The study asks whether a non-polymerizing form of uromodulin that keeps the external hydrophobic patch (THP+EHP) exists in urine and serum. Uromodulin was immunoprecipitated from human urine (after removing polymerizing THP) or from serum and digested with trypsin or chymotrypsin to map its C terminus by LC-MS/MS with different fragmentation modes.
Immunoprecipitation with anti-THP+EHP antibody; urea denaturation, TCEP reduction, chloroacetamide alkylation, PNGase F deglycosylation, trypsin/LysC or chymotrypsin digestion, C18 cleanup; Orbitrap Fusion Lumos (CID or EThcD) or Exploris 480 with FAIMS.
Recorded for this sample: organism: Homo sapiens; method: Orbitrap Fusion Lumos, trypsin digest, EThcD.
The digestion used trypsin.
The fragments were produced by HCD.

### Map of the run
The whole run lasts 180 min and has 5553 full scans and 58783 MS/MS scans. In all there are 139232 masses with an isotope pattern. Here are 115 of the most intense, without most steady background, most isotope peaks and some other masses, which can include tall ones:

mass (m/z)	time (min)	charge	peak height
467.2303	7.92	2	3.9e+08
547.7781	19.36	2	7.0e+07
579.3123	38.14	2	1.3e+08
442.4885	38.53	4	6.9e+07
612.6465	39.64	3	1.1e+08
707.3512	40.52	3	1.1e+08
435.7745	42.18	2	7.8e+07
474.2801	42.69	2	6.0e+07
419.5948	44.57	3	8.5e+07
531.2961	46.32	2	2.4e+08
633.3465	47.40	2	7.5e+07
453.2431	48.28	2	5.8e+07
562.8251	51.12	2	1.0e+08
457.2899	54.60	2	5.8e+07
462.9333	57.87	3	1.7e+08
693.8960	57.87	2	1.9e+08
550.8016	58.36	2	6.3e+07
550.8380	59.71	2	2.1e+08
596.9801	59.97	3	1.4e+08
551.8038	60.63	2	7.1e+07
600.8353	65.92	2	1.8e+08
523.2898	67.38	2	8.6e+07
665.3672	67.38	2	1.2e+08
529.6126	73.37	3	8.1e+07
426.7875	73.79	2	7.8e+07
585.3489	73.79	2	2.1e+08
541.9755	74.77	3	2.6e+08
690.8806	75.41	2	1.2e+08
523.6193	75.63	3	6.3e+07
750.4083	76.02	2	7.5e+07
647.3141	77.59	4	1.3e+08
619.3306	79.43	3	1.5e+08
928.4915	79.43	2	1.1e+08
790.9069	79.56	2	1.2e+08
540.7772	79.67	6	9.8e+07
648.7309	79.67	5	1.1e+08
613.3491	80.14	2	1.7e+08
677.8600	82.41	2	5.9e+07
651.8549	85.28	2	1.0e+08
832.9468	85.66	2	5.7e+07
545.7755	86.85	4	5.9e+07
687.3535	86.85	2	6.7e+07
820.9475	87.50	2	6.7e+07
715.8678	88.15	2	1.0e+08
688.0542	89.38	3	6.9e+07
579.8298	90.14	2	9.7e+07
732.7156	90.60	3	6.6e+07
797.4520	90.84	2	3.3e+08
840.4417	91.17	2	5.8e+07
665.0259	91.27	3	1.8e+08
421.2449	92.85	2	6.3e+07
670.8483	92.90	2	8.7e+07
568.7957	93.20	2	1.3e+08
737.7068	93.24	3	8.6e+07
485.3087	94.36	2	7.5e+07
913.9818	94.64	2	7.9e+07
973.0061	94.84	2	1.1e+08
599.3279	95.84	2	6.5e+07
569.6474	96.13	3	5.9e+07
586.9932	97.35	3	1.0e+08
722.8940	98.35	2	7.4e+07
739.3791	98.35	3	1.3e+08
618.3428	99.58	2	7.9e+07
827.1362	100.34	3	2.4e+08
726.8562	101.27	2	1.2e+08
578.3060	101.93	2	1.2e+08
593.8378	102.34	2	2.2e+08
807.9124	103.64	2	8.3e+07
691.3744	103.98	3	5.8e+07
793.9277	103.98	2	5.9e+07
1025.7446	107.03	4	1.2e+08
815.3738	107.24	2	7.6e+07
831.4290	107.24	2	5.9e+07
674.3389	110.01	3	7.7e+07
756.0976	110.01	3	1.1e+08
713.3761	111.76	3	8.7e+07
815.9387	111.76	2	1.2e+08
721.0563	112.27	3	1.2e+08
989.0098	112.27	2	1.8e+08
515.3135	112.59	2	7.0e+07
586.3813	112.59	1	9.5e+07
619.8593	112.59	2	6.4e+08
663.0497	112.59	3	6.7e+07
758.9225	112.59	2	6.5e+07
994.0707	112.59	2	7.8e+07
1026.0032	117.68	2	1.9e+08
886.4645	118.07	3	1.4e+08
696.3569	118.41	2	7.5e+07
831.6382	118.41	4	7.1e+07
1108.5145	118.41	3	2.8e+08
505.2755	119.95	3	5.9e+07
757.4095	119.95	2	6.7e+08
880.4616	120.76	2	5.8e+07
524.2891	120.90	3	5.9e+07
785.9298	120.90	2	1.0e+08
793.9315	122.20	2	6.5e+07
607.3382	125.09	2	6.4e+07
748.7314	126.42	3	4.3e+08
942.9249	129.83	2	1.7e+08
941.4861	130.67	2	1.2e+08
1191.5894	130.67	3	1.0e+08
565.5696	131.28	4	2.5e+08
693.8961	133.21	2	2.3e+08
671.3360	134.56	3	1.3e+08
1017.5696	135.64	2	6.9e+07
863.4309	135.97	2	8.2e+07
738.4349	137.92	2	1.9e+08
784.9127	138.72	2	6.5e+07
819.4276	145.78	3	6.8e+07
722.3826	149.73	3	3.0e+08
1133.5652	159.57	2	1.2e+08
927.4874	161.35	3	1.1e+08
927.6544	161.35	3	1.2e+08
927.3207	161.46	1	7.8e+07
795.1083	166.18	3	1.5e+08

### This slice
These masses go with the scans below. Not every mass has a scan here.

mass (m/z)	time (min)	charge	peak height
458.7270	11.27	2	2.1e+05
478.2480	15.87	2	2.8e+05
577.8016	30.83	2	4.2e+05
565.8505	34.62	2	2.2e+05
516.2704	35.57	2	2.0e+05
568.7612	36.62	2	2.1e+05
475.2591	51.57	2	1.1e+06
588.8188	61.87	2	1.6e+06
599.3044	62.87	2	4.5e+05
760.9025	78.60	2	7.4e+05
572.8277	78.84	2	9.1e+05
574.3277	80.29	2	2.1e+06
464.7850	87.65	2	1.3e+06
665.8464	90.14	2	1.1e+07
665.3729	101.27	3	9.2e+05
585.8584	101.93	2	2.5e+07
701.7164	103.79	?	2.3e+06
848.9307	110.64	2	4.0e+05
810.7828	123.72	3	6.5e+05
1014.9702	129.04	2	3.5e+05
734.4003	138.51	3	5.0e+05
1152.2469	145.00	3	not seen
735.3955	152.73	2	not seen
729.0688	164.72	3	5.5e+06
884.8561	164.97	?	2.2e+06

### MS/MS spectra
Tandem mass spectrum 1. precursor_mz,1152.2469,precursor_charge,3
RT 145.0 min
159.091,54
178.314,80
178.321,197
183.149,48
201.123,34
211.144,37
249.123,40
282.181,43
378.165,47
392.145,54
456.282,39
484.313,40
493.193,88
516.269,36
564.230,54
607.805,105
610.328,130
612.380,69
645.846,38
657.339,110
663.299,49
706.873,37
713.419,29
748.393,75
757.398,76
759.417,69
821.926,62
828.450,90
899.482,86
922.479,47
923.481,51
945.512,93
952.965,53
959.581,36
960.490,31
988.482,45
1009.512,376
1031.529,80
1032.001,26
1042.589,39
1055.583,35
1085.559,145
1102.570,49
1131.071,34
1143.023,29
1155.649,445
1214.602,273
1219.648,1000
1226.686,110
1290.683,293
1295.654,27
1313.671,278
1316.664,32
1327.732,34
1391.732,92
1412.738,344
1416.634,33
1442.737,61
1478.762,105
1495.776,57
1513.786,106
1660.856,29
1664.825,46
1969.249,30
Peak labels: y5 = 456.282, y7 +M[Oxidation]R = 759.417, y8 +Y = 922.479, y9 +S = 1009.512, y11 +PI = 1219.648, y11^2 = 610.328, y12 +A = 1290.683, y12^2 = 645.846, y13 +T = 1391.732, y14 +S = 1478.762, y16 +DA = 1664.825, b4 = 484.313, b6 +QT = 713.419, b7 +D = 828.450, b8 +A = 899.482, b9 +W = 1085.559, b10 +E = 1214.602, b10^2 = 607.805, b11 +V = 1313.671, b11^2 = 657.339, b12 +V = 1412.738, b12^2 = 706.873, b13 +T = 1513.786, b13^2 = 757.398, b14 +F = 1660.856, b16^2 +ED = 952.965, b17^2 +A = 988.482, b18^2 +S = 1032.001, y9-CH4SO = 945.512, y11-CH4SO = 1155.649, y12-CH4SO = 1226.686, y13-CH4SO = 1327.732, b11-H2O = 1295.654, b13-H2O = 1495.776, b13-H2O^2 = 748.393, b14-H2O^2 = 821.926, int PI-CO = 183.149, int VT = 201.123, int PI = 211.144, int TF = 249.123, int API = 282.181, int TFE = 378.165, int FED = 392.145, int TFED = 493.193, imm W = 159.091, y8 M+1 = 923.481
Potential peptides:
#1 KLIEQTDAWEVVTFEDASTAPISYM[Oxidation]RPVAAV at M+1 (prob. 90%)

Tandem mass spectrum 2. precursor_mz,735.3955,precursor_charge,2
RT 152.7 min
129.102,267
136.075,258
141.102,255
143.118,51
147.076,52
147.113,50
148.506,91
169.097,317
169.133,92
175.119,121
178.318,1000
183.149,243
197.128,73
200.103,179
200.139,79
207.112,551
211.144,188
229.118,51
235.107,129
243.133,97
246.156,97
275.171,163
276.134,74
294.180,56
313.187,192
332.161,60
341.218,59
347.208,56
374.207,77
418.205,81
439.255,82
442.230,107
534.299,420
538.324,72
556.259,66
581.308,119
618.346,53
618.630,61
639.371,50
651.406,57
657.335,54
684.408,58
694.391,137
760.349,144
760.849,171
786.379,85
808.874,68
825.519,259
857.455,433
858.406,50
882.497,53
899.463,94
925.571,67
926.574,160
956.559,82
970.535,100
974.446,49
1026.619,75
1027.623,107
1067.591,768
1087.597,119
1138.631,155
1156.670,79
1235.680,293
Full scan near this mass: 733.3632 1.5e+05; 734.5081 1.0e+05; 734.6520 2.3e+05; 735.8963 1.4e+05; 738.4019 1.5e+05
Peak labels: y1 +K = 147.113, y2 +F = 294.180, y4 +TW = 581.308, y5 +L = 694.391, y6 +Y = 857.455, y7 +I = 970.535, y8 +P = 1067.591, y8^2 = 534.299, y9 +A = 1138.631, y10 +P = 1235.680, y10^2 = 618.346, b2 +SF = 235.107, b3 +P = 332.161, y1-H2O = 129.102, a2 = 207.112, int PIY = 374.207, imm Y = 136.075
Potential peptides:
#1 SFPAPIYLTWFK (prob. 99%)

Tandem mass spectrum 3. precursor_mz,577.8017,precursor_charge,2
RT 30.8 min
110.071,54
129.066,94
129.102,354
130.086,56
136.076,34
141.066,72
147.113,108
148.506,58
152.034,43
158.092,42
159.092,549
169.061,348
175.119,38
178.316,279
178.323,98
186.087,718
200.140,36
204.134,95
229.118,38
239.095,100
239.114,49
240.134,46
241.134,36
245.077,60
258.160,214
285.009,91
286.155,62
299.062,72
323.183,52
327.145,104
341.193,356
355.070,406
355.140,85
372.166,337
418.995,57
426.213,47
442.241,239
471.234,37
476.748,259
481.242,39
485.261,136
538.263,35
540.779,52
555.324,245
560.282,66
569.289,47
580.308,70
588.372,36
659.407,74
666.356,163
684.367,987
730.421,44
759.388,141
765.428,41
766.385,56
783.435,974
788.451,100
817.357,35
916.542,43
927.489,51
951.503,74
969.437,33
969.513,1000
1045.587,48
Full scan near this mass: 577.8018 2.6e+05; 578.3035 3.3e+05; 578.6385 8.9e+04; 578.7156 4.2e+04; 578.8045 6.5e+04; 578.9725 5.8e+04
Peak labels: y1 +K = 147.113, y2 +G = 204.134, y3 +H = 341.193, y4 +T = 442.241, y5 +L = 555.324, y6 +E = 684.367, y7 +V = 783.435, y8 +W = 969.513, y8^2 = 485.261, b2 +GQ = 186.087, b3 +W = 372.166, b4 +V = 471.234, y1-H2O = 129.102, y1-NH3 = 130.086, y3-H2O = 323.183, y6-H2O = 666.356, y7-H2O = 765.428, y8-H2O = 951.503, y8-NH3^2 = 476.748, y9-NH3^2 = 540.779, b2-NH3 = 169.061, b3-NH3 = 355.140, a2 = 158.092, prec-NH3^2 = 569.289, int VE = 229.118, int TH = 239.114, int WV-CO = 258.160, int WV = 286.155, int ELTH = 481.242, imm H = 110.071, imm W = 159.092
Potential peptides:
#1 GQWVELTHGK (prob. 99%)

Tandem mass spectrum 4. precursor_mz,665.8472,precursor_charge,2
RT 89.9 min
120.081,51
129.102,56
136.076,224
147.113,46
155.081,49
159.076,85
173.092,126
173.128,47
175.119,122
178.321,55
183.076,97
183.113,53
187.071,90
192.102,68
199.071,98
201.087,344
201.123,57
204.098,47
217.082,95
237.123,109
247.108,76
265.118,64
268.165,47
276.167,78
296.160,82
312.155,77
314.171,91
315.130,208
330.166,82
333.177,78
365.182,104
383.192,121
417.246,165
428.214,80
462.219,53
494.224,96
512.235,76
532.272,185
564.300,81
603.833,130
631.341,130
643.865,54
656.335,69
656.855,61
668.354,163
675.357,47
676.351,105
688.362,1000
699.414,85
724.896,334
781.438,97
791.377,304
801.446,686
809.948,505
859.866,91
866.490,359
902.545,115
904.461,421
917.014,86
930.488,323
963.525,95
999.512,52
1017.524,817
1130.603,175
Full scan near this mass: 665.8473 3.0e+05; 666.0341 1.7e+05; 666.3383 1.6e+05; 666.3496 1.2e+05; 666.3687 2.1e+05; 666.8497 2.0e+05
Peak labels: y1 +R = 175.119, y3 +LE = 417.246, y4 +D = 532.272, y5 +V = 631.341, y6 +G = 688.362, y7 +L = 801.446, y8 +E = 930.488, y9 +S = 1017.524, y10 +L = 1130.603, b2 +EA = 201.087, b3 +L = 314.171, y9-H2O = 999.512, b2-H2O = 183.076, b3-H2O = 296.160, b4-H2O = 383.192, b5-H2O = 512.235, a2 = 173.092, int LS-CO = 173.128, int LS-H2O = 183.113, int SE-H2O = 199.071, int LS = 201.123, int SE = 217.082, int LSE-H2O = 312.155, int LSE = 330.166
Potential peptides:
#1 EALSELGVDLER (prob. 99%)
Likely interfering peptide: DAQLLDTLEGEK/2 at m/z 666.34, with y1 = 147.113, b2 = 187.071, b3 = 315.130, y3 = 333.177, b4 = 428.214, y4 = 462.219, y6 = 676.351, y7 = 791.377, y8 = 904.461

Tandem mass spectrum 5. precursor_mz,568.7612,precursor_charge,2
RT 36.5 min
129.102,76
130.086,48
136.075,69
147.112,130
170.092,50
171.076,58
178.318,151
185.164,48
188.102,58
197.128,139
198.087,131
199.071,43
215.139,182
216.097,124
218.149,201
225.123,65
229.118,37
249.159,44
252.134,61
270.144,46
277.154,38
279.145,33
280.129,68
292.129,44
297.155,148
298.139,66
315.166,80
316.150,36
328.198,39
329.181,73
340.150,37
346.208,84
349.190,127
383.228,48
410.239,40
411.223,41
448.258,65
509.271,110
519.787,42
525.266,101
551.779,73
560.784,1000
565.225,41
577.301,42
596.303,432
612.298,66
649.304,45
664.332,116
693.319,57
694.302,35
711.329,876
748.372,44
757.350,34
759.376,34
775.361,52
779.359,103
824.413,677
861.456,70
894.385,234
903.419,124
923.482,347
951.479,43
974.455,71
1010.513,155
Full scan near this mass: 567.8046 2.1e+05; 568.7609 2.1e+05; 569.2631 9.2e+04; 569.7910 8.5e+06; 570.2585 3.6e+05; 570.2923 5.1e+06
Peak labels: y1 +K = 147.112, y2 +A = 218.149, y3 +M = 349.190, y4 +V = 448.258, y5 +E = 577.301, y6 +S = 664.332, y7 +D = 779.359, y8 +D = 894.385, y1-H2O = 129.102, y1-NH3 = 130.086, b2-H2O = 225.123, b3-H2O = 340.150, a2 = 215.139
Potential peptides:
#1 ELDDSEVMAK (prob. 99%)

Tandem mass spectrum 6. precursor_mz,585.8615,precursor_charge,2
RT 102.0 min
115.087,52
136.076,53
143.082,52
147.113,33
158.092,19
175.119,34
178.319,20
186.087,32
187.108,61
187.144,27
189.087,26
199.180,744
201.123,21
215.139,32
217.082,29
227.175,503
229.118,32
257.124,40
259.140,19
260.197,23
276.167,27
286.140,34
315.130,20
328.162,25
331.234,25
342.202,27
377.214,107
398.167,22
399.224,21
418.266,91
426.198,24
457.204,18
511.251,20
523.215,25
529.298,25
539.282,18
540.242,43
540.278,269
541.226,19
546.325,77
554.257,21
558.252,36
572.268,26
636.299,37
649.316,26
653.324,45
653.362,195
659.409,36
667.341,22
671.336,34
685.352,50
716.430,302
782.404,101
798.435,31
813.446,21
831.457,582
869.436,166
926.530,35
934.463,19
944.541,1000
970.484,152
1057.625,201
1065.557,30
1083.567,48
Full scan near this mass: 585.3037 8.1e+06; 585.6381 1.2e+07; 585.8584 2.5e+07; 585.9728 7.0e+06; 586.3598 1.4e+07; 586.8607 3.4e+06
Peak labels: y1 +K = 147.113, y2 +L = 260.197, y3 +A = 331.234, y4 +S = 418.266, y5 +Q = 546.325, y6 +L = 659.409, y7 +G = 716.430, y8 +D = 831.457, y9 +L = 944.541, y10 +L = 1057.625, b2 +IL = 227.175, y5-NH3 = 529.298, y8-H2O = 813.446, y9-H2O = 926.530, a2 = 199.180, int LD-CO = 201.123, int LD = 229.118, int LDG = 286.140, int LLD = 342.202, int LLDG = 399.224
Potential peptides:
#1 ILLDGLQSALK (prob. 99%)
Likely interfering peptide: AANAETILTSELYTTR/3 at m/z 585.30, with b2 = 143.082, y1 = 175.119, b3 = 257.124, y2 = 276.167, b4 = 328.162, y3 = 377.214, b5 = 457.204, y4 = 540.278, b6 = 558.252, y5 = 653.362, b7 = 671.336, y6 = 782.404, y7 = 869.436, y8 = 970.484, y9 = 1083.567

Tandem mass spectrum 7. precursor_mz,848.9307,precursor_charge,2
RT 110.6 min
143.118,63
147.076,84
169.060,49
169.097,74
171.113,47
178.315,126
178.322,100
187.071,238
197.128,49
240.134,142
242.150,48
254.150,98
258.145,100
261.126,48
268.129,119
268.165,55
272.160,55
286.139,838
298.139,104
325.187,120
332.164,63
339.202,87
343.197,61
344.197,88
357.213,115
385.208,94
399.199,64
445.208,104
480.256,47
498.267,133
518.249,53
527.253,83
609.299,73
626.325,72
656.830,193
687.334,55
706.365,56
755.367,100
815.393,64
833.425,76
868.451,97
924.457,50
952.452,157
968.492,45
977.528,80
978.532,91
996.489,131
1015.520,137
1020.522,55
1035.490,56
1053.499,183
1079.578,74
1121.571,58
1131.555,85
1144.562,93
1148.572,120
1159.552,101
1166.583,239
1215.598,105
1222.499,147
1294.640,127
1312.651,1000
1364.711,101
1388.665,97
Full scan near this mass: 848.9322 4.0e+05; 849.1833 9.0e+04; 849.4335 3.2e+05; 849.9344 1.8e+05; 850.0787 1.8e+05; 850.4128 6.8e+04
Peak labels: y1 +Q = 147.076, y4 +HTL = 498.267, y5 +Q = 626.325, y6 +E = 755.367, y7 +I = 868.451, y8 +F = 1015.520, y9 +E = 1144.562, y10 +A = 1215.598, y11 +P = 1312.651, y11^2 = 656.830, y12^2 +V = 706.365, b2 +EG = 187.071, b3 +V = 286.139, b4 +V = 385.208, y2-H2O = 242.150, y3-H2O = 343.197, y4-H2O = 480.256, y5-NH3 = 609.299, y11-H2O = 1294.640, b2-H2O = 169.060, b3-H2O = 268.129, a3 = 258.145, a4 = 357.213, int PA = 169.097, int VP = 197.128, int VPA = 268.165, int PAE = 298.139, int PAEF = 445.208, int PAEFIE = 687.334
Potential peptides:
#1 EGVVPAEFIEQHTLQ (prob. 75%)
#2 EGVVPAEFLEQHTLQ (prob. 25%)
Likely interfering peptide: RQGVTSFGYYPDNFLENSPDLK/3 at m/z 849.74, with b8 = 833.425, b9 = 996.489, b10 = 1159.552, y12 = 1388.665

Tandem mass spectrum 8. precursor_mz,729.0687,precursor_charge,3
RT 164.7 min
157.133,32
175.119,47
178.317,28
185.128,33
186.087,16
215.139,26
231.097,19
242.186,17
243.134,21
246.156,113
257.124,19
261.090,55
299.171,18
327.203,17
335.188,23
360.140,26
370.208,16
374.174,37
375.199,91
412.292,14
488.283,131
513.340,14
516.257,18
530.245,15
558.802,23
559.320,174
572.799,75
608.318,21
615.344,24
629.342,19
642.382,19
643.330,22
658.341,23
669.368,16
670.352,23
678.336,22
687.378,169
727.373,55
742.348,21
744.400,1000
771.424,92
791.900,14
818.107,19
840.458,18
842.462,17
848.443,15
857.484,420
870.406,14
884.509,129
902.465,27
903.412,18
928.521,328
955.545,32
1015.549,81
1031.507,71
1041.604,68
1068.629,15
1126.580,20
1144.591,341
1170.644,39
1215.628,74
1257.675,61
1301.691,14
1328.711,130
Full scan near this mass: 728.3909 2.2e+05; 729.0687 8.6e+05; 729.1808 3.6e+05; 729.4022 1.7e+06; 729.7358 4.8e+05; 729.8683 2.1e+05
Peak labels: y1 +R = 175.119, y2 +A = 246.156, y3 +E = 375.199, y4 +L = 488.283, y5 +A = 559.320, y6 +Q = 687.378, y7 +G = 744.400, y8 +L = 857.484, y9 +A = 928.521, y10 +I = 1041.604, y11 +E = 1170.644, y12 +M = 1301.691, b2 +IK = 242.186, b4 +GI = 412.292, b5 +T = 513.340, b6 +E = 642.382, b7 +E = 771.424, b8 +I = 884.509, b9 +M = 1015.549, b10 +E = 1144.591, b10^2 = 572.799, b11 +I = 1257.675, b11^2 = 629.342, b12 +A = 1328.711, y6-H2O = 669.368, y6-NH3 = 670.352, y6-H2O^2 = 335.188, y7-NH3 = 727.373, y8-NH3 = 840.458, b10-H2O = 1126.580, int IA-CO = 157.133, int IA = 185.128, int GQ = 186.087, int IT = 215.139, int TE = 231.097, int EI = 243.134, int GQA = 257.124, int ME = 261.090, int LGQ = 299.171, int TEE = 360.140, int ALGQ = 370.208, int EIM = 374.174
Potential peptides:
#1 IKGITEEIMEIALGQALEAR (prob. 99%)

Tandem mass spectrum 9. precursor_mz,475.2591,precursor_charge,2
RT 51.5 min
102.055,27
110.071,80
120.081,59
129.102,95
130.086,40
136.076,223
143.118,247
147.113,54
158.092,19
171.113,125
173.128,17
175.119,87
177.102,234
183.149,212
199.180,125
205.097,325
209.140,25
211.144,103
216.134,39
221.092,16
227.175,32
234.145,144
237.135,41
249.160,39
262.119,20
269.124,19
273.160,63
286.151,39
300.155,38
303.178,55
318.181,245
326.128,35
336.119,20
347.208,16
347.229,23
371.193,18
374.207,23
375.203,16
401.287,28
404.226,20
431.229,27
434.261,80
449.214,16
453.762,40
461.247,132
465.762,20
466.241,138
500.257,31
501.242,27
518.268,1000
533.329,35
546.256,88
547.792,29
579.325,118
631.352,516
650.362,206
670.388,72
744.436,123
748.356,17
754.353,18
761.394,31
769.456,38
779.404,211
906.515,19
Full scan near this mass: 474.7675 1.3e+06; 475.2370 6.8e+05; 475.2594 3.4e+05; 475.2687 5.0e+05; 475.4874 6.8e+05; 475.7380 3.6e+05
Peak labels: y1 +R = 175.119, y2 +Q = 303.178, y3 +Y = 466.241, y4 +L = 579.325, y5 +A = 650.362, y6 +E = 779.404, b2 +GL = 171.113, b3 +E = 300.155, b4 +A = 371.193, y1-NH3 = 158.092, y2-NH3 = 286.151, y3-NH3 = 449.214, y6-H2O = 761.394, a2 = 143.118, imm E = 102.055, imm Y = 136.076
Potential peptides:
#1 GLEALYQR (prob. 95%)

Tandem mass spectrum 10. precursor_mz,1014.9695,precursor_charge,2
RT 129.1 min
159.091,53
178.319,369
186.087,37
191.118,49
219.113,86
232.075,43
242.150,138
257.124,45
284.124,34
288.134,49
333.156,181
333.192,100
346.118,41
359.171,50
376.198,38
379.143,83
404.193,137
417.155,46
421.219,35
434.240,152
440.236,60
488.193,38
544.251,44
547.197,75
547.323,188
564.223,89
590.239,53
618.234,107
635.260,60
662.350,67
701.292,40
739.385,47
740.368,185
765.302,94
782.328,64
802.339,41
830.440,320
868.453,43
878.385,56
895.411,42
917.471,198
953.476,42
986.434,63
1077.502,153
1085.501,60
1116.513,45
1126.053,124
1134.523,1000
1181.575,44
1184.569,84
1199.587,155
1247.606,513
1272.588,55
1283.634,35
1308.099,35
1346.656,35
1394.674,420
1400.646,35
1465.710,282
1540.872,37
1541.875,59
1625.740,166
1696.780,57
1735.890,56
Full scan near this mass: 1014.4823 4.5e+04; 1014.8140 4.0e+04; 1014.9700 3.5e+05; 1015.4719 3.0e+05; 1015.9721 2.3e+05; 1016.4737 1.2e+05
Peak labels: y2 +WK = 333.192, y3 +T = 434.240, y4 +L = 547.323, y5 +D = 662.350, y7 +PA = 830.440, y8 +S = 917.471, y9 +C[Carbamidomethyl] = 1077.502, y10 +G = 1134.523, y11 +L = 1247.606, y12 +F = 1394.674, y13 +A = 1465.710, y14 +C[Carbamidomethyl] = 1625.740, y15 +A = 1696.780, b2 +FA = 219.113, b3 +N = 333.156, b4 +A = 404.193, b5 +C[Carbamidomethyl] = 564.223, b6 +A = 635.260, b7 +F = 782.328, b8 +L = 895.411, y10-H2O = 1116.513, b5-NH3 = 547.197, b6-NH3 = 618.234, b7-NH3 = 765.302, b8-NH3 = 878.385, a2 = 191.118, a4 = 376.198, int AN = 186.087, int AC[Carbamidomethyl] = 232.075, int ANA = 257.124, int PAD = 284.124, int TW = 288.134, int NAC[Carbamidomethyl] = 346.118, int C[Carbamidomethyl]AF = 379.143, int ANAC[Carbamidomethyl] = 417.155, imm W = 159.091
Potential peptides:
#1 FANAC[Carbamidomethyl]AFLGC[Carbamidomethyl]SPADLTWK (prob. 99%)

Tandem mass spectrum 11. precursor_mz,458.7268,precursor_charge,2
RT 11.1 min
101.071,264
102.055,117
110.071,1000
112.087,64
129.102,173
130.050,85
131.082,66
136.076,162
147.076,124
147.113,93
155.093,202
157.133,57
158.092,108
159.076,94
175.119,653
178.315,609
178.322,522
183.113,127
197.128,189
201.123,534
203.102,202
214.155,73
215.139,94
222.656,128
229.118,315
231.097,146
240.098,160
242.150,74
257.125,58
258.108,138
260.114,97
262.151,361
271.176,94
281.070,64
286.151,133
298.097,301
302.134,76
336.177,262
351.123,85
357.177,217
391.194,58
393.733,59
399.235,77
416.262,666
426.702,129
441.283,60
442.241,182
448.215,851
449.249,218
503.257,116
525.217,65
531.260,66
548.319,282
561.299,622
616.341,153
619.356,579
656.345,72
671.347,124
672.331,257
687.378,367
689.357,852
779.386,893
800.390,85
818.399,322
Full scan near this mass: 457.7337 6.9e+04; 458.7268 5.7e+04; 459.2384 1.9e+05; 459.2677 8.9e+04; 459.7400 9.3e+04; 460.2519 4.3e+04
Peak labels: y1 +R = 175.119, y4 +PYL = 548.319, y5 +A = 619.356, y6 +C[Carbamidomethyl] = 779.386, b2 +HC[Carbamidomethyl] = 298.097, y1-NH3 = 158.092, y2-NH3 = 271.176, b3-H2O = 351.123, imm H = 110.071, imm R-NH3 = 112.087, imm Y = 136.076
Potential peptides:
#1 HC[Carbamidomethyl]APYLR (prob. 98%)
Likely interfering peptide: TEALQAER/2 at m/z 459.24, with b2 = 231.097, b3 = 302.134, y4 = 503.257, y5 = 616.341, y6 = 687.378

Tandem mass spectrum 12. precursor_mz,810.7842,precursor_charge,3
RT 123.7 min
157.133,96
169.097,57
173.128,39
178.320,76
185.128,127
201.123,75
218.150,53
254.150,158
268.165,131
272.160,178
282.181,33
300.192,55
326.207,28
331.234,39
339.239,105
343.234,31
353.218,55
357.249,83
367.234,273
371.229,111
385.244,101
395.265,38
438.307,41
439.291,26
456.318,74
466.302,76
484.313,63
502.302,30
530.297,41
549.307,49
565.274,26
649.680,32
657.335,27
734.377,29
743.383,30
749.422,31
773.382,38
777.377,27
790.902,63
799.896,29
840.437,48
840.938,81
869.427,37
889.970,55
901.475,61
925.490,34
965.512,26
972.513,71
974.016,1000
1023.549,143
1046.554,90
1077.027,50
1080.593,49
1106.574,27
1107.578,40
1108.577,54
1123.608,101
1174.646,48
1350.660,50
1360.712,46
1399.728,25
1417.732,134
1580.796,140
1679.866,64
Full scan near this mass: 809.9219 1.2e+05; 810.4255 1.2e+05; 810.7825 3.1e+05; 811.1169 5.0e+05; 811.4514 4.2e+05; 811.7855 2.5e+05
Peak labels: y2 +AK = 218.150, y3 +L = 331.234, y5 +SM = 549.307, y7 +SI = 749.422, y10 +APE = 1046.554, y11 +K = 1174.646, y13 +GE = 1360.712, y14 +G = 1417.732, y15 +Y = 1580.796, y15^2 = 790.902, y16 +V = 1679.866, y16^2 = 840.437, y17^2 +V = 889.970, y18^2 +A = 925.490, y19^2 +P = 974.016, y20^2 +V = 1023.549, y22^2 +SL = 1123.608, b2 +LA = 185.128, b3 +S = 272.160, b4 +L = 385.244, b5 +V = 484.313, y2-NH3 = 201.123, y14-H2O = 1399.728, b3-H2O = 254.150, b4-H2O = 367.234, b5-H2O = 466.302, a2 = 157.133, a4 = 357.249, a5 = 456.318, int PA = 169.097, int VPA = 268.165, int SLV-H2O = 282.181, int SLV = 300.192, int ASLV = 371.229, int PAVVY = 530.297, y16^2 M+1 = 840.938
Potential peptides:
#1 LASLVPAVVYGGEKAPESISMLAK (prob. 75%)
#2 IASLVPAVVYGGEKAPESISMLAK (prob. 25%)

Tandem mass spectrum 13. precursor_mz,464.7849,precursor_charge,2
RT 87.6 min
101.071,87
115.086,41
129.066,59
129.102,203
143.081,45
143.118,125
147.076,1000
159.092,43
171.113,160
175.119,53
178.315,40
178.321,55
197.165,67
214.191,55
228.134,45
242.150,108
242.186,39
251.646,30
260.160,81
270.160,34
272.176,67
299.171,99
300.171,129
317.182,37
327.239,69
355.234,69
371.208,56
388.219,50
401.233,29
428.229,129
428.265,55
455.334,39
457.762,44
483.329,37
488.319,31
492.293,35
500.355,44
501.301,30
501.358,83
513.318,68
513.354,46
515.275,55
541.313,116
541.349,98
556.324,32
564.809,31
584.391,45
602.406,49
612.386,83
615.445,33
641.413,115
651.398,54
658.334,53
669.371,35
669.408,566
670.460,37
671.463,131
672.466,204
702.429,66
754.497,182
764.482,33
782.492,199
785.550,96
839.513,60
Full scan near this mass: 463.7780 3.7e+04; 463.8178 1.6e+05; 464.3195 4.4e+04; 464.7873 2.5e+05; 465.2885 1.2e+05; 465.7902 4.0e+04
Peak labels: y2 +GA = 147.076, y3 +L = 260.160, y4 +G = 317.182, y5 +A = 388.219, y6 +L = 501.301, b2 +KI = 242.186, b3 +W = 428.265, b4 +L = 541.349, b5 +A = 612.386, b6 +G = 669.408, b7 +L = 782.492, b8 +G = 839.513, y2-H2O = 129.066, y3-H2O = 242.150, y4-H2O = 299.171, b6-H2O = 651.398, b7-H2O = 764.482, a2 = 214.191, a4 = 513.354, a5 = 584.391, a6 = 641.413, a7 = 754.497, int GL-CO = 143.118, int GL = 171.113, int GLG = 228.134, int IW-CO = 272.176, int IW = 300.171, int LAGL = 355.234, int WLA = 371.208, int WLAG = 428.229, imm W = 159.092
Potential peptides:
#1 KIWLAGLGA (prob. 99%)

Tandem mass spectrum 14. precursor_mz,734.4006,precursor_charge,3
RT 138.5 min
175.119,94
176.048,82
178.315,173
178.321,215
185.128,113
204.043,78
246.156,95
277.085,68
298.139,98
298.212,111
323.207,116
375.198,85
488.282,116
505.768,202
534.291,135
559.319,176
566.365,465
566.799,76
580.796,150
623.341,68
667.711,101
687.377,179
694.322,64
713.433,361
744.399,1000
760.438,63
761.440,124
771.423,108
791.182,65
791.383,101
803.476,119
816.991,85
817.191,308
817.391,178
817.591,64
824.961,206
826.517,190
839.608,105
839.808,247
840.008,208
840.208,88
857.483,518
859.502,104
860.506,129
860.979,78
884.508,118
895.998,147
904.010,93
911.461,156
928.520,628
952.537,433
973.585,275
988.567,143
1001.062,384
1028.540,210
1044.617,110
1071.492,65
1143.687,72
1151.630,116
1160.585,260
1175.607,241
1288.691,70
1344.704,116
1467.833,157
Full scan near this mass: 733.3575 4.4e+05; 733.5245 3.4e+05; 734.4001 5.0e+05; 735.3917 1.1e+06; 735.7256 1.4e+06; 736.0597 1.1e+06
Compared with scan 8, this peptide measures about 16.00 Da heavier. The peaks in common include that scan's y2, y3, y4, y5, y6, y7, y8 and y9. Shifted by that mass, divided by the ion's charge: that scan's b10 to 1160.585, b10^2 to 580.796, b12 to 1344.704.
Peak labels: y1 +R = 175.119, y2 +A = 246.156, y3 +E = 375.198, y4 +L = 488.282, y5 +A = 559.319, y6 +Q = 687.377, y7 +G = 744.399, y8 +L = 857.483, y9 +A = 928.520, b7 = 771.423, b8 +I = 884.508, b10 +M[Oxidation]E = 1160.585, b10^2 = 580.796, b12 +IA = 1344.704, int IAL = 298.212
Potential peptides:
#1 IKGITEEIM[Oxidation]EIALGQALEAR (prob. 99%)

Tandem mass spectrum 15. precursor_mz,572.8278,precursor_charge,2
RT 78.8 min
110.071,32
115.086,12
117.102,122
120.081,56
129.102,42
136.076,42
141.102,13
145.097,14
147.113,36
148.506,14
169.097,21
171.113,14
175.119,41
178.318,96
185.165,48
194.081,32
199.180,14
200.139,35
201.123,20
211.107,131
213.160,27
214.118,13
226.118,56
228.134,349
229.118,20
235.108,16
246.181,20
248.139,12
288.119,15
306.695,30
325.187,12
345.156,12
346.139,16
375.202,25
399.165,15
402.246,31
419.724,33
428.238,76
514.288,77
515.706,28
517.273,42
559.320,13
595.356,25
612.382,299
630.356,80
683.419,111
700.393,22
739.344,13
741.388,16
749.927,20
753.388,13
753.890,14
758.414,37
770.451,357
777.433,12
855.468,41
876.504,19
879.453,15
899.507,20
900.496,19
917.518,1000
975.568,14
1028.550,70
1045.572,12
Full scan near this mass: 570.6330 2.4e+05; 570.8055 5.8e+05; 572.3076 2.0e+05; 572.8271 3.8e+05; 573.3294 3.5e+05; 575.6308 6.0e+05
Peak labels: y1 +R = 175.119, y3 +NL = 402.246, y5 +PI = 612.382, y5^2 = 306.695, y6 +A = 683.419, y7 +S = 770.451, y8 +F = 917.518, y9 +Q = 1045.572, b2 +VQ = 228.134, b3 +F = 375.202, y5-NH3 = 595.356, y8-H2O = 899.507, y8-NH3 = 900.496, y9-NH3 = 1028.550, y9-H2O^2 = 514.288, b2-NH3 = 211.107, a2 = 200.139, int AP-CO = 141.102, int AP = 169.097, int FS = 235.108, int PIN = 325.187, imm F = 120.081
Potential peptides:
#1 VQFSAPINLR (prob. 99%)

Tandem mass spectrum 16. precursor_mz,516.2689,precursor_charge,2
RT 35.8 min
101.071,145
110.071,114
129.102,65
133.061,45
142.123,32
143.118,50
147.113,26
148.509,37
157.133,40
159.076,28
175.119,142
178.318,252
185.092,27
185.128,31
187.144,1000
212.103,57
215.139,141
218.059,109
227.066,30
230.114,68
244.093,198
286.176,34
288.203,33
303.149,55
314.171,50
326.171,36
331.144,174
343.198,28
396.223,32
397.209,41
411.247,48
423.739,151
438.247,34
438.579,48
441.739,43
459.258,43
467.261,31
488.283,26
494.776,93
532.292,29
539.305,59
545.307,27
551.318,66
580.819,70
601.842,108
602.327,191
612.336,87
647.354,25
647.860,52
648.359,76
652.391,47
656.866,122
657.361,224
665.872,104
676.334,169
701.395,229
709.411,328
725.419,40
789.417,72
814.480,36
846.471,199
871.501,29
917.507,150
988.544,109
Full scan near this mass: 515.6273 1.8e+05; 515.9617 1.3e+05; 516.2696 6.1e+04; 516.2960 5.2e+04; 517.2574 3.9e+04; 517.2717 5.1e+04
Peak labels: y1 +R = 175.119, y5 = 545.307, y6 +G = 602.327, y7 +V = 701.395, y8 +I = 814.480, y9 +G = 871.501, b2 +C[Carbamidomethyl]G = 218.059, b3 +I = 331.144, a3 = 303.149
Potential peptides:
#1 C[Carbamidomethyl]GIVGAVAER (prob. 99%)
Likely interfering peptide: TIQTLAAHGIQHVR/3 at m/z 515.63, with b2 = 215.139, b3 = 343.198, y3 = 411.247, y4 = 539.305, y5 = 652.391, y6 = 709.411, y7 = 846.471, y8 = 917.507, y9 = 988.544

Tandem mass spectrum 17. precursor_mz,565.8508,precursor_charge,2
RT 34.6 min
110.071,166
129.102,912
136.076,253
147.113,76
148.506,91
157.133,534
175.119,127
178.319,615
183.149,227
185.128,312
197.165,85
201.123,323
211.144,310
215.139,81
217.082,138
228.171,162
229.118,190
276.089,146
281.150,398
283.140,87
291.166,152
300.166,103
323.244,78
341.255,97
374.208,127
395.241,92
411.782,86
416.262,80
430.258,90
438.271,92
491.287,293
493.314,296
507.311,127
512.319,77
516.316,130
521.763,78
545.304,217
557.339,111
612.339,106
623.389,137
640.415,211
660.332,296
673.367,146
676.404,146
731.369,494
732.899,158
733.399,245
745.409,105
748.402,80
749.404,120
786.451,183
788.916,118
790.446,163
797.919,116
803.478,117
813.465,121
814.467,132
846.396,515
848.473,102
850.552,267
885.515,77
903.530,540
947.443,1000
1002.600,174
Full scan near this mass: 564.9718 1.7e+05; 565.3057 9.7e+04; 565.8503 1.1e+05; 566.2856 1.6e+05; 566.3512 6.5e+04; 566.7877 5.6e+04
Peak labels: y2 +YV = 281.150, y4 +PL = 491.287, y6 +GK = 676.404, y7 +N = 790.446, y8 +L = 903.530, y9 +V = 1002.600, b2 +KV = 228.171, b3 +L = 341.255, b5 +NG = 512.319, b6 +K = 640.415, b8 +PL = 850.552, b9^2 +Y = 507.311, b2-NH3 = 211.144, b3-H2O = 323.244, b4-NH3 = 438.271, b6-NH3 = 623.389, prec-NH3^2 = 557.339, int NGK = 300.166, int PLY = 374.208, imm Y = 136.076
Potential peptides:
#1 KVLNGKPLYV (prob. 99%)

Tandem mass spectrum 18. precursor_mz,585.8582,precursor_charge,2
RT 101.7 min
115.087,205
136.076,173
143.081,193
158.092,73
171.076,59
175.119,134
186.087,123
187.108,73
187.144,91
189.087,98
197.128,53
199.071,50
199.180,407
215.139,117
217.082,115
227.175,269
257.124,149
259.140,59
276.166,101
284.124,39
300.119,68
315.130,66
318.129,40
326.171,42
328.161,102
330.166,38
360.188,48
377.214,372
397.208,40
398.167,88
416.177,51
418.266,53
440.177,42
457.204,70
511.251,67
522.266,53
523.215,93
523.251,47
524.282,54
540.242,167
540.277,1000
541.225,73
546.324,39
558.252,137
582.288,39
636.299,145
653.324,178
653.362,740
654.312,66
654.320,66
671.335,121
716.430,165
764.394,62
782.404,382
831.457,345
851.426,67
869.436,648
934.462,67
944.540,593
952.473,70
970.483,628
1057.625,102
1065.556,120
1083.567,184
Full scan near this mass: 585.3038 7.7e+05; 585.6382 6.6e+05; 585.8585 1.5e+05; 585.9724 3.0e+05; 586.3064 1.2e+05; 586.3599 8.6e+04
The same precursor as scan 6 and at about the same time. Recurring here: scan 6's b2, y4, y5, y7, y8, y9 and y10.
Peak labels: y4 = 418.266, y5 +Q = 546.324, y7 +GL = 716.430, y8 +D = 831.457, y9 +L = 944.540, y10 +L = 1057.625, b2 +IL = 227.175, a2 = 199.180
Potential peptides:
#1 ILLDGLQSALK (prob. 99%)
Likely interfering peptide: AANAETILTSELYTTR/3 at m/z 585.30, with b2 = 143.081, y1 = 175.119, b3 = 257.124, y2 = 276.166, b4 = 328.161, y3 = 377.214, b5 = 457.204, y4 = 540.277, b6 = 558.252, y5 = 653.362, b7 = 671.335, y6 = 782.404, y7 = 869.436, y8 = 970.483, y9 = 1083.567

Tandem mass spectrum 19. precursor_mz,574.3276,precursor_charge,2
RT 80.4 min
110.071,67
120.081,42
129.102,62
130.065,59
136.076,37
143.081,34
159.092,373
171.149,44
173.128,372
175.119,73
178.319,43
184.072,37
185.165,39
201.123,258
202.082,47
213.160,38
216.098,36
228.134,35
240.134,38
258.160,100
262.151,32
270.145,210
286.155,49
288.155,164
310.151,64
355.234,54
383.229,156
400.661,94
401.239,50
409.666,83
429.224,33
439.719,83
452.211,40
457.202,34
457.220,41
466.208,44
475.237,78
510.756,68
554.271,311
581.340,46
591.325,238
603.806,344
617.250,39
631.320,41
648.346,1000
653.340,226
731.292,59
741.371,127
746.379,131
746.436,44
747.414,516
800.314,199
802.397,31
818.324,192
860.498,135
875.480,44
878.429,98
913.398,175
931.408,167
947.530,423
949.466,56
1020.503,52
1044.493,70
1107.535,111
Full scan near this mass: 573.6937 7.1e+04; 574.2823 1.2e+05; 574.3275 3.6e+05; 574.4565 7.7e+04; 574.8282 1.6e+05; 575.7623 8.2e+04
Peak labels: y1 +R = 175.119, y5 = 591.325, y6 +G = 648.346, y7 +V = 747.414, y8 +L = 860.498, y9 +S = 947.530, b2 +SL = 201.123, b3 +S = 288.155, b4 +L = 401.239, y6-NH3 = 631.320, b3-H2O = 270.145, b4-H2O = 383.229, a2 = 173.128, int LV-CO = 185.165, int LV = 213.160, imm F = 120.081
Potential peptides:
#1 SLSLVGPTFAR (prob. 99%)

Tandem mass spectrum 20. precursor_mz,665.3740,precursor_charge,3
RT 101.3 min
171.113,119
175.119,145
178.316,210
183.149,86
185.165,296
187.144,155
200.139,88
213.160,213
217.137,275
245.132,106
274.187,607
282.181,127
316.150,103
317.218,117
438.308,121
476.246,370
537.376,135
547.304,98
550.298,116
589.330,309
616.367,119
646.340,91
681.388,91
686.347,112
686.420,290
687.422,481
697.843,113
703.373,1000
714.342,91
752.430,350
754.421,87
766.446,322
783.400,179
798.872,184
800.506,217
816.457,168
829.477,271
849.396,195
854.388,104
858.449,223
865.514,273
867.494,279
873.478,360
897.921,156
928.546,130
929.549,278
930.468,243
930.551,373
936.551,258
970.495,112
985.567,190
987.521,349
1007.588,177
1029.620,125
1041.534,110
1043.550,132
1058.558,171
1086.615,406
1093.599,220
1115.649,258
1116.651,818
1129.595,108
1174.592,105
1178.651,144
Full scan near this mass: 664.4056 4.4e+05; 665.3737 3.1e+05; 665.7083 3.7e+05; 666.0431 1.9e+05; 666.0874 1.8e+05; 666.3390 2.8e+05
Peak labels: y1 +R = 175.119, y2 +V = 274.187, y4 +SD = 476.246, y5 +L = 589.330, y6 +N = 703.373, y7 +L = 816.457, y8 +G = 873.478, y9 +N = 987.521, y10 +A = 1058.558, y11 +A = 1129.595, b6 = 681.388, b7 +A = 752.430, b8 +L = 865.514, b9 +A = 936.551, b10 +A = 1007.588, b12 +NG = 1178.651, y6-NH3 = 686.347, y9-NH3 = 970.495, y10-NH3 = 1041.534, int LSD = 316.150
Potential peptides:
#1 IKVNPEALAANGLNLSDVR (prob. 99%)
Likely interfering peptide: KPVLVGGDTPTSDGYMLFHDVDVAK/4 at m/z 666.09, with y3 = 317.218, b4 = 438.308, b5 = 537.376, y6 = 646.340, b8 = 766.446, y7 = 783.400, b9 = 867.494, y8 = 930.468, y9 = 1043.550, y10 = 1174.592

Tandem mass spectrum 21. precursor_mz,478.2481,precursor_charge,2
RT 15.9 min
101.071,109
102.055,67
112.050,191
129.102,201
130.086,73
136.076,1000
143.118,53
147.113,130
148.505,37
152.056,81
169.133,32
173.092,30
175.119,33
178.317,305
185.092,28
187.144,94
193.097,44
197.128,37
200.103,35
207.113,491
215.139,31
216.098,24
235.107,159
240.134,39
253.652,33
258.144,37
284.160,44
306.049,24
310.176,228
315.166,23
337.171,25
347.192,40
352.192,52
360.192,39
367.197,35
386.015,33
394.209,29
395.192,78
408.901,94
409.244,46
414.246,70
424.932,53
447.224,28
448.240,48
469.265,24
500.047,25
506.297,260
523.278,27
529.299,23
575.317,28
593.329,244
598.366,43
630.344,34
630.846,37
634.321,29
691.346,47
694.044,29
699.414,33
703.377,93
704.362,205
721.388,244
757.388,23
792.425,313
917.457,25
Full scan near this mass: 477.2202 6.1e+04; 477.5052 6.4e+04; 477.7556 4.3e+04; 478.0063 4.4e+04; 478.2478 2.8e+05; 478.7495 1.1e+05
Peak labels: y1 +K = 147.113, y2 +Y = 310.176, y3 +V = 409.244, y4 +P = 506.297, y4^2 = 253.652, y5 +S = 593.329, y6 +Q = 721.388, y7 +A = 792.425, b2 +YA = 235.107, y1-H2O = 129.102, y1-NH3 = 130.086, y5-H2O = 575.317, y6-H2O = 703.377, y6-NH3 = 704.362, y6-H2O^2 = 352.192, a2 = 207.113, int PV-CO = 169.133, int SP = 185.092, int PV = 197.128, int AQ = 200.103, int QS = 216.098, int SPV = 284.160, int PVY = 360.192, int SPVY = 447.224, imm Q = 101.071, imm Y = 136.076
Potential peptides:
#1 YAQSPVYK (prob. 99%)

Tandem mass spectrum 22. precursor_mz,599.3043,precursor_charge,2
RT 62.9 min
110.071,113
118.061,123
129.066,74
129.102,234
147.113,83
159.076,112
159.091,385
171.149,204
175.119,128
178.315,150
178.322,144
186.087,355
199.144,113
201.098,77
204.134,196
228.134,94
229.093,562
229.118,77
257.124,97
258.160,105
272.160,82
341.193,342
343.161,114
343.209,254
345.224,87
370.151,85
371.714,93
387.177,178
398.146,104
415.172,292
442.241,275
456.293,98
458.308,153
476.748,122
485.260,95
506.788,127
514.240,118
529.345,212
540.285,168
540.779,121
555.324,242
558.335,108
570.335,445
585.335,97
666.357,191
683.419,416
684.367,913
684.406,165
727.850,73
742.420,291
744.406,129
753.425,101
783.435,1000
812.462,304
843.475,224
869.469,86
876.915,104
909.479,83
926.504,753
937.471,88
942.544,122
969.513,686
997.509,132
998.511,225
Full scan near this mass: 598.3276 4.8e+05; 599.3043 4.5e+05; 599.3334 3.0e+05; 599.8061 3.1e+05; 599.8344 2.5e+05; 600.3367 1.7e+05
Relative to scan 3, the neutral mass is about 43.01 Da heavier. The peaks in common include scan 3's y2, y3, y4, y5, y6, y7, y8 and y8^2. Moved by the same mass: scan 3's b2 to 229.093, b3 to 415.172, b4 to 514.240.
Peak labels: y1 +K = 147.113, y2 +G = 204.134, y3 +H = 341.193, y4 +T = 442.241, y5 +L = 555.324, y6 +E = 684.367, y7 +V = 783.435, y8 +W = 969.513, y8^2 = 485.260, b2 +[Carbamyl]-GQ = 229.093, b3 +W = 415.172, b4 +V = 514.240, y1-H2O = 129.102, y6-H2O = 666.357, y8-NH3^2 = 476.748, y9-H2O^2 = 540.285, y9-NH3^2 = 540.779, b3-NH3 = 398.146, a2 = 201.098, a3 = 387.177, int VE = 229.118, imm H = 110.071, imm W = 159.091
Potential peptides:
#1 [Carbamyl]-GQWVELTHGK (prob. 75%)
#2 something else (prob. 25%)

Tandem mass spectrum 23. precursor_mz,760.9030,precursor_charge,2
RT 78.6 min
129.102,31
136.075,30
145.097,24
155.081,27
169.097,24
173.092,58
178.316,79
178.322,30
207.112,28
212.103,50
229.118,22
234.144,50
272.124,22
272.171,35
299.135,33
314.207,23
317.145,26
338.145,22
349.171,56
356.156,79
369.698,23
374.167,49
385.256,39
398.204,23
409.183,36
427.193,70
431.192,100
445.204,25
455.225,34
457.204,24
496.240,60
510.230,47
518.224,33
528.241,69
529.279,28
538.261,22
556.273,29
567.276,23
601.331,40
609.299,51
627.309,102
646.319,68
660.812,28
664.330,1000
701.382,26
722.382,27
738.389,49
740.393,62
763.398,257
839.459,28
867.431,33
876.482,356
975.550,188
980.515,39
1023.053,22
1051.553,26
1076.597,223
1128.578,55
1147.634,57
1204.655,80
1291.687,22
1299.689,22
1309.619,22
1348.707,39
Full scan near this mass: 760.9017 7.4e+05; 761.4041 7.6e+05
Peak labels: y2 +SK = 234.144, y3 +D = 349.171, y4 +F = 496.240, y5 +A = 567.276, y6 +P = 664.330, y7 +V = 763.398, y8 +L = 876.482, y9 +V = 975.550, y10 +T = 1076.597, y11 +A = 1147.634, y12 +G = 1204.655, y13 +S = 1291.687, y14 +G = 1348.707, b2 +AT = 173.092, b4 +GS = 317.145, b5 +G = 374.167, b6 +A = 445.204, y1-H2O = 129.102, y6-H2O = 646.319, b2-H2O = 155.081, b3-H2O = 212.103, b4-H2O = 299.135, b5-H2O = 356.156, b6-H2O = 427.193, b7-H2O = 528.241, b8-H2O = 627.309, b9-H2O = 740.393, b10-H2O = 839.459, a2 = 145.097, int PA = 169.097, int TVL = 314.207, int PAFD = 431.192, int PAFDS = 518.224
Potential peptides:
#1 ATGSGATVLVPAFDSK (prob. 99%)

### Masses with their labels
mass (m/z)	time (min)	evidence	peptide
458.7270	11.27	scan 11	HC[Carbamidomethyl]APYLR
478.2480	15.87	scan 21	YAQSPVYK
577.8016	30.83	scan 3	GQWVELTHGK
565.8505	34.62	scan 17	KVLNGKPLYV
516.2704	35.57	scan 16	C[Carbamidomethyl]GIVGAVAER
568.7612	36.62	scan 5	ELDDSEVMAK
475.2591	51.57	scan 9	GLEALYQR
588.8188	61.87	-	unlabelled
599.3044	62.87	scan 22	[Carbamyl]-GQWVELTHGK (uncertain)
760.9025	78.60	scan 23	ATGSGATVLVPAFDSK
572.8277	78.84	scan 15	VQFSAPINLR
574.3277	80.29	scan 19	SLSLVGPTFAR
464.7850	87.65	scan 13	KIWLAGLGA
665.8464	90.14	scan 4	EALSELGVDLER
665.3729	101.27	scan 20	IKVNPEALAANGLNLSDVR
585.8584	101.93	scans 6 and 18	ILLDGLQSALK
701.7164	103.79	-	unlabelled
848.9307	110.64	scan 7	EGVVPAEFIEQHTLQ (I or L uncertain)
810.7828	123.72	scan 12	LASLVPAVVYGGEKAPESISMLAK (I or L uncertain)
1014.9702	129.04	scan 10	FANAC[Carbamidomethyl]AFLGC[Carbamidomethyl]SPADLTWK
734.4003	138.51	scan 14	IKGITEEIM[Oxidation]EIALGQALEAR
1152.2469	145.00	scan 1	KLIEQTDAWEVVTFEDASTAPISYM[Oxidation]RPVAAV at M+1
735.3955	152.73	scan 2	SFPAPIYLTWFK
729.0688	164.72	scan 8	IKGITEEIMEIALGQALEAR
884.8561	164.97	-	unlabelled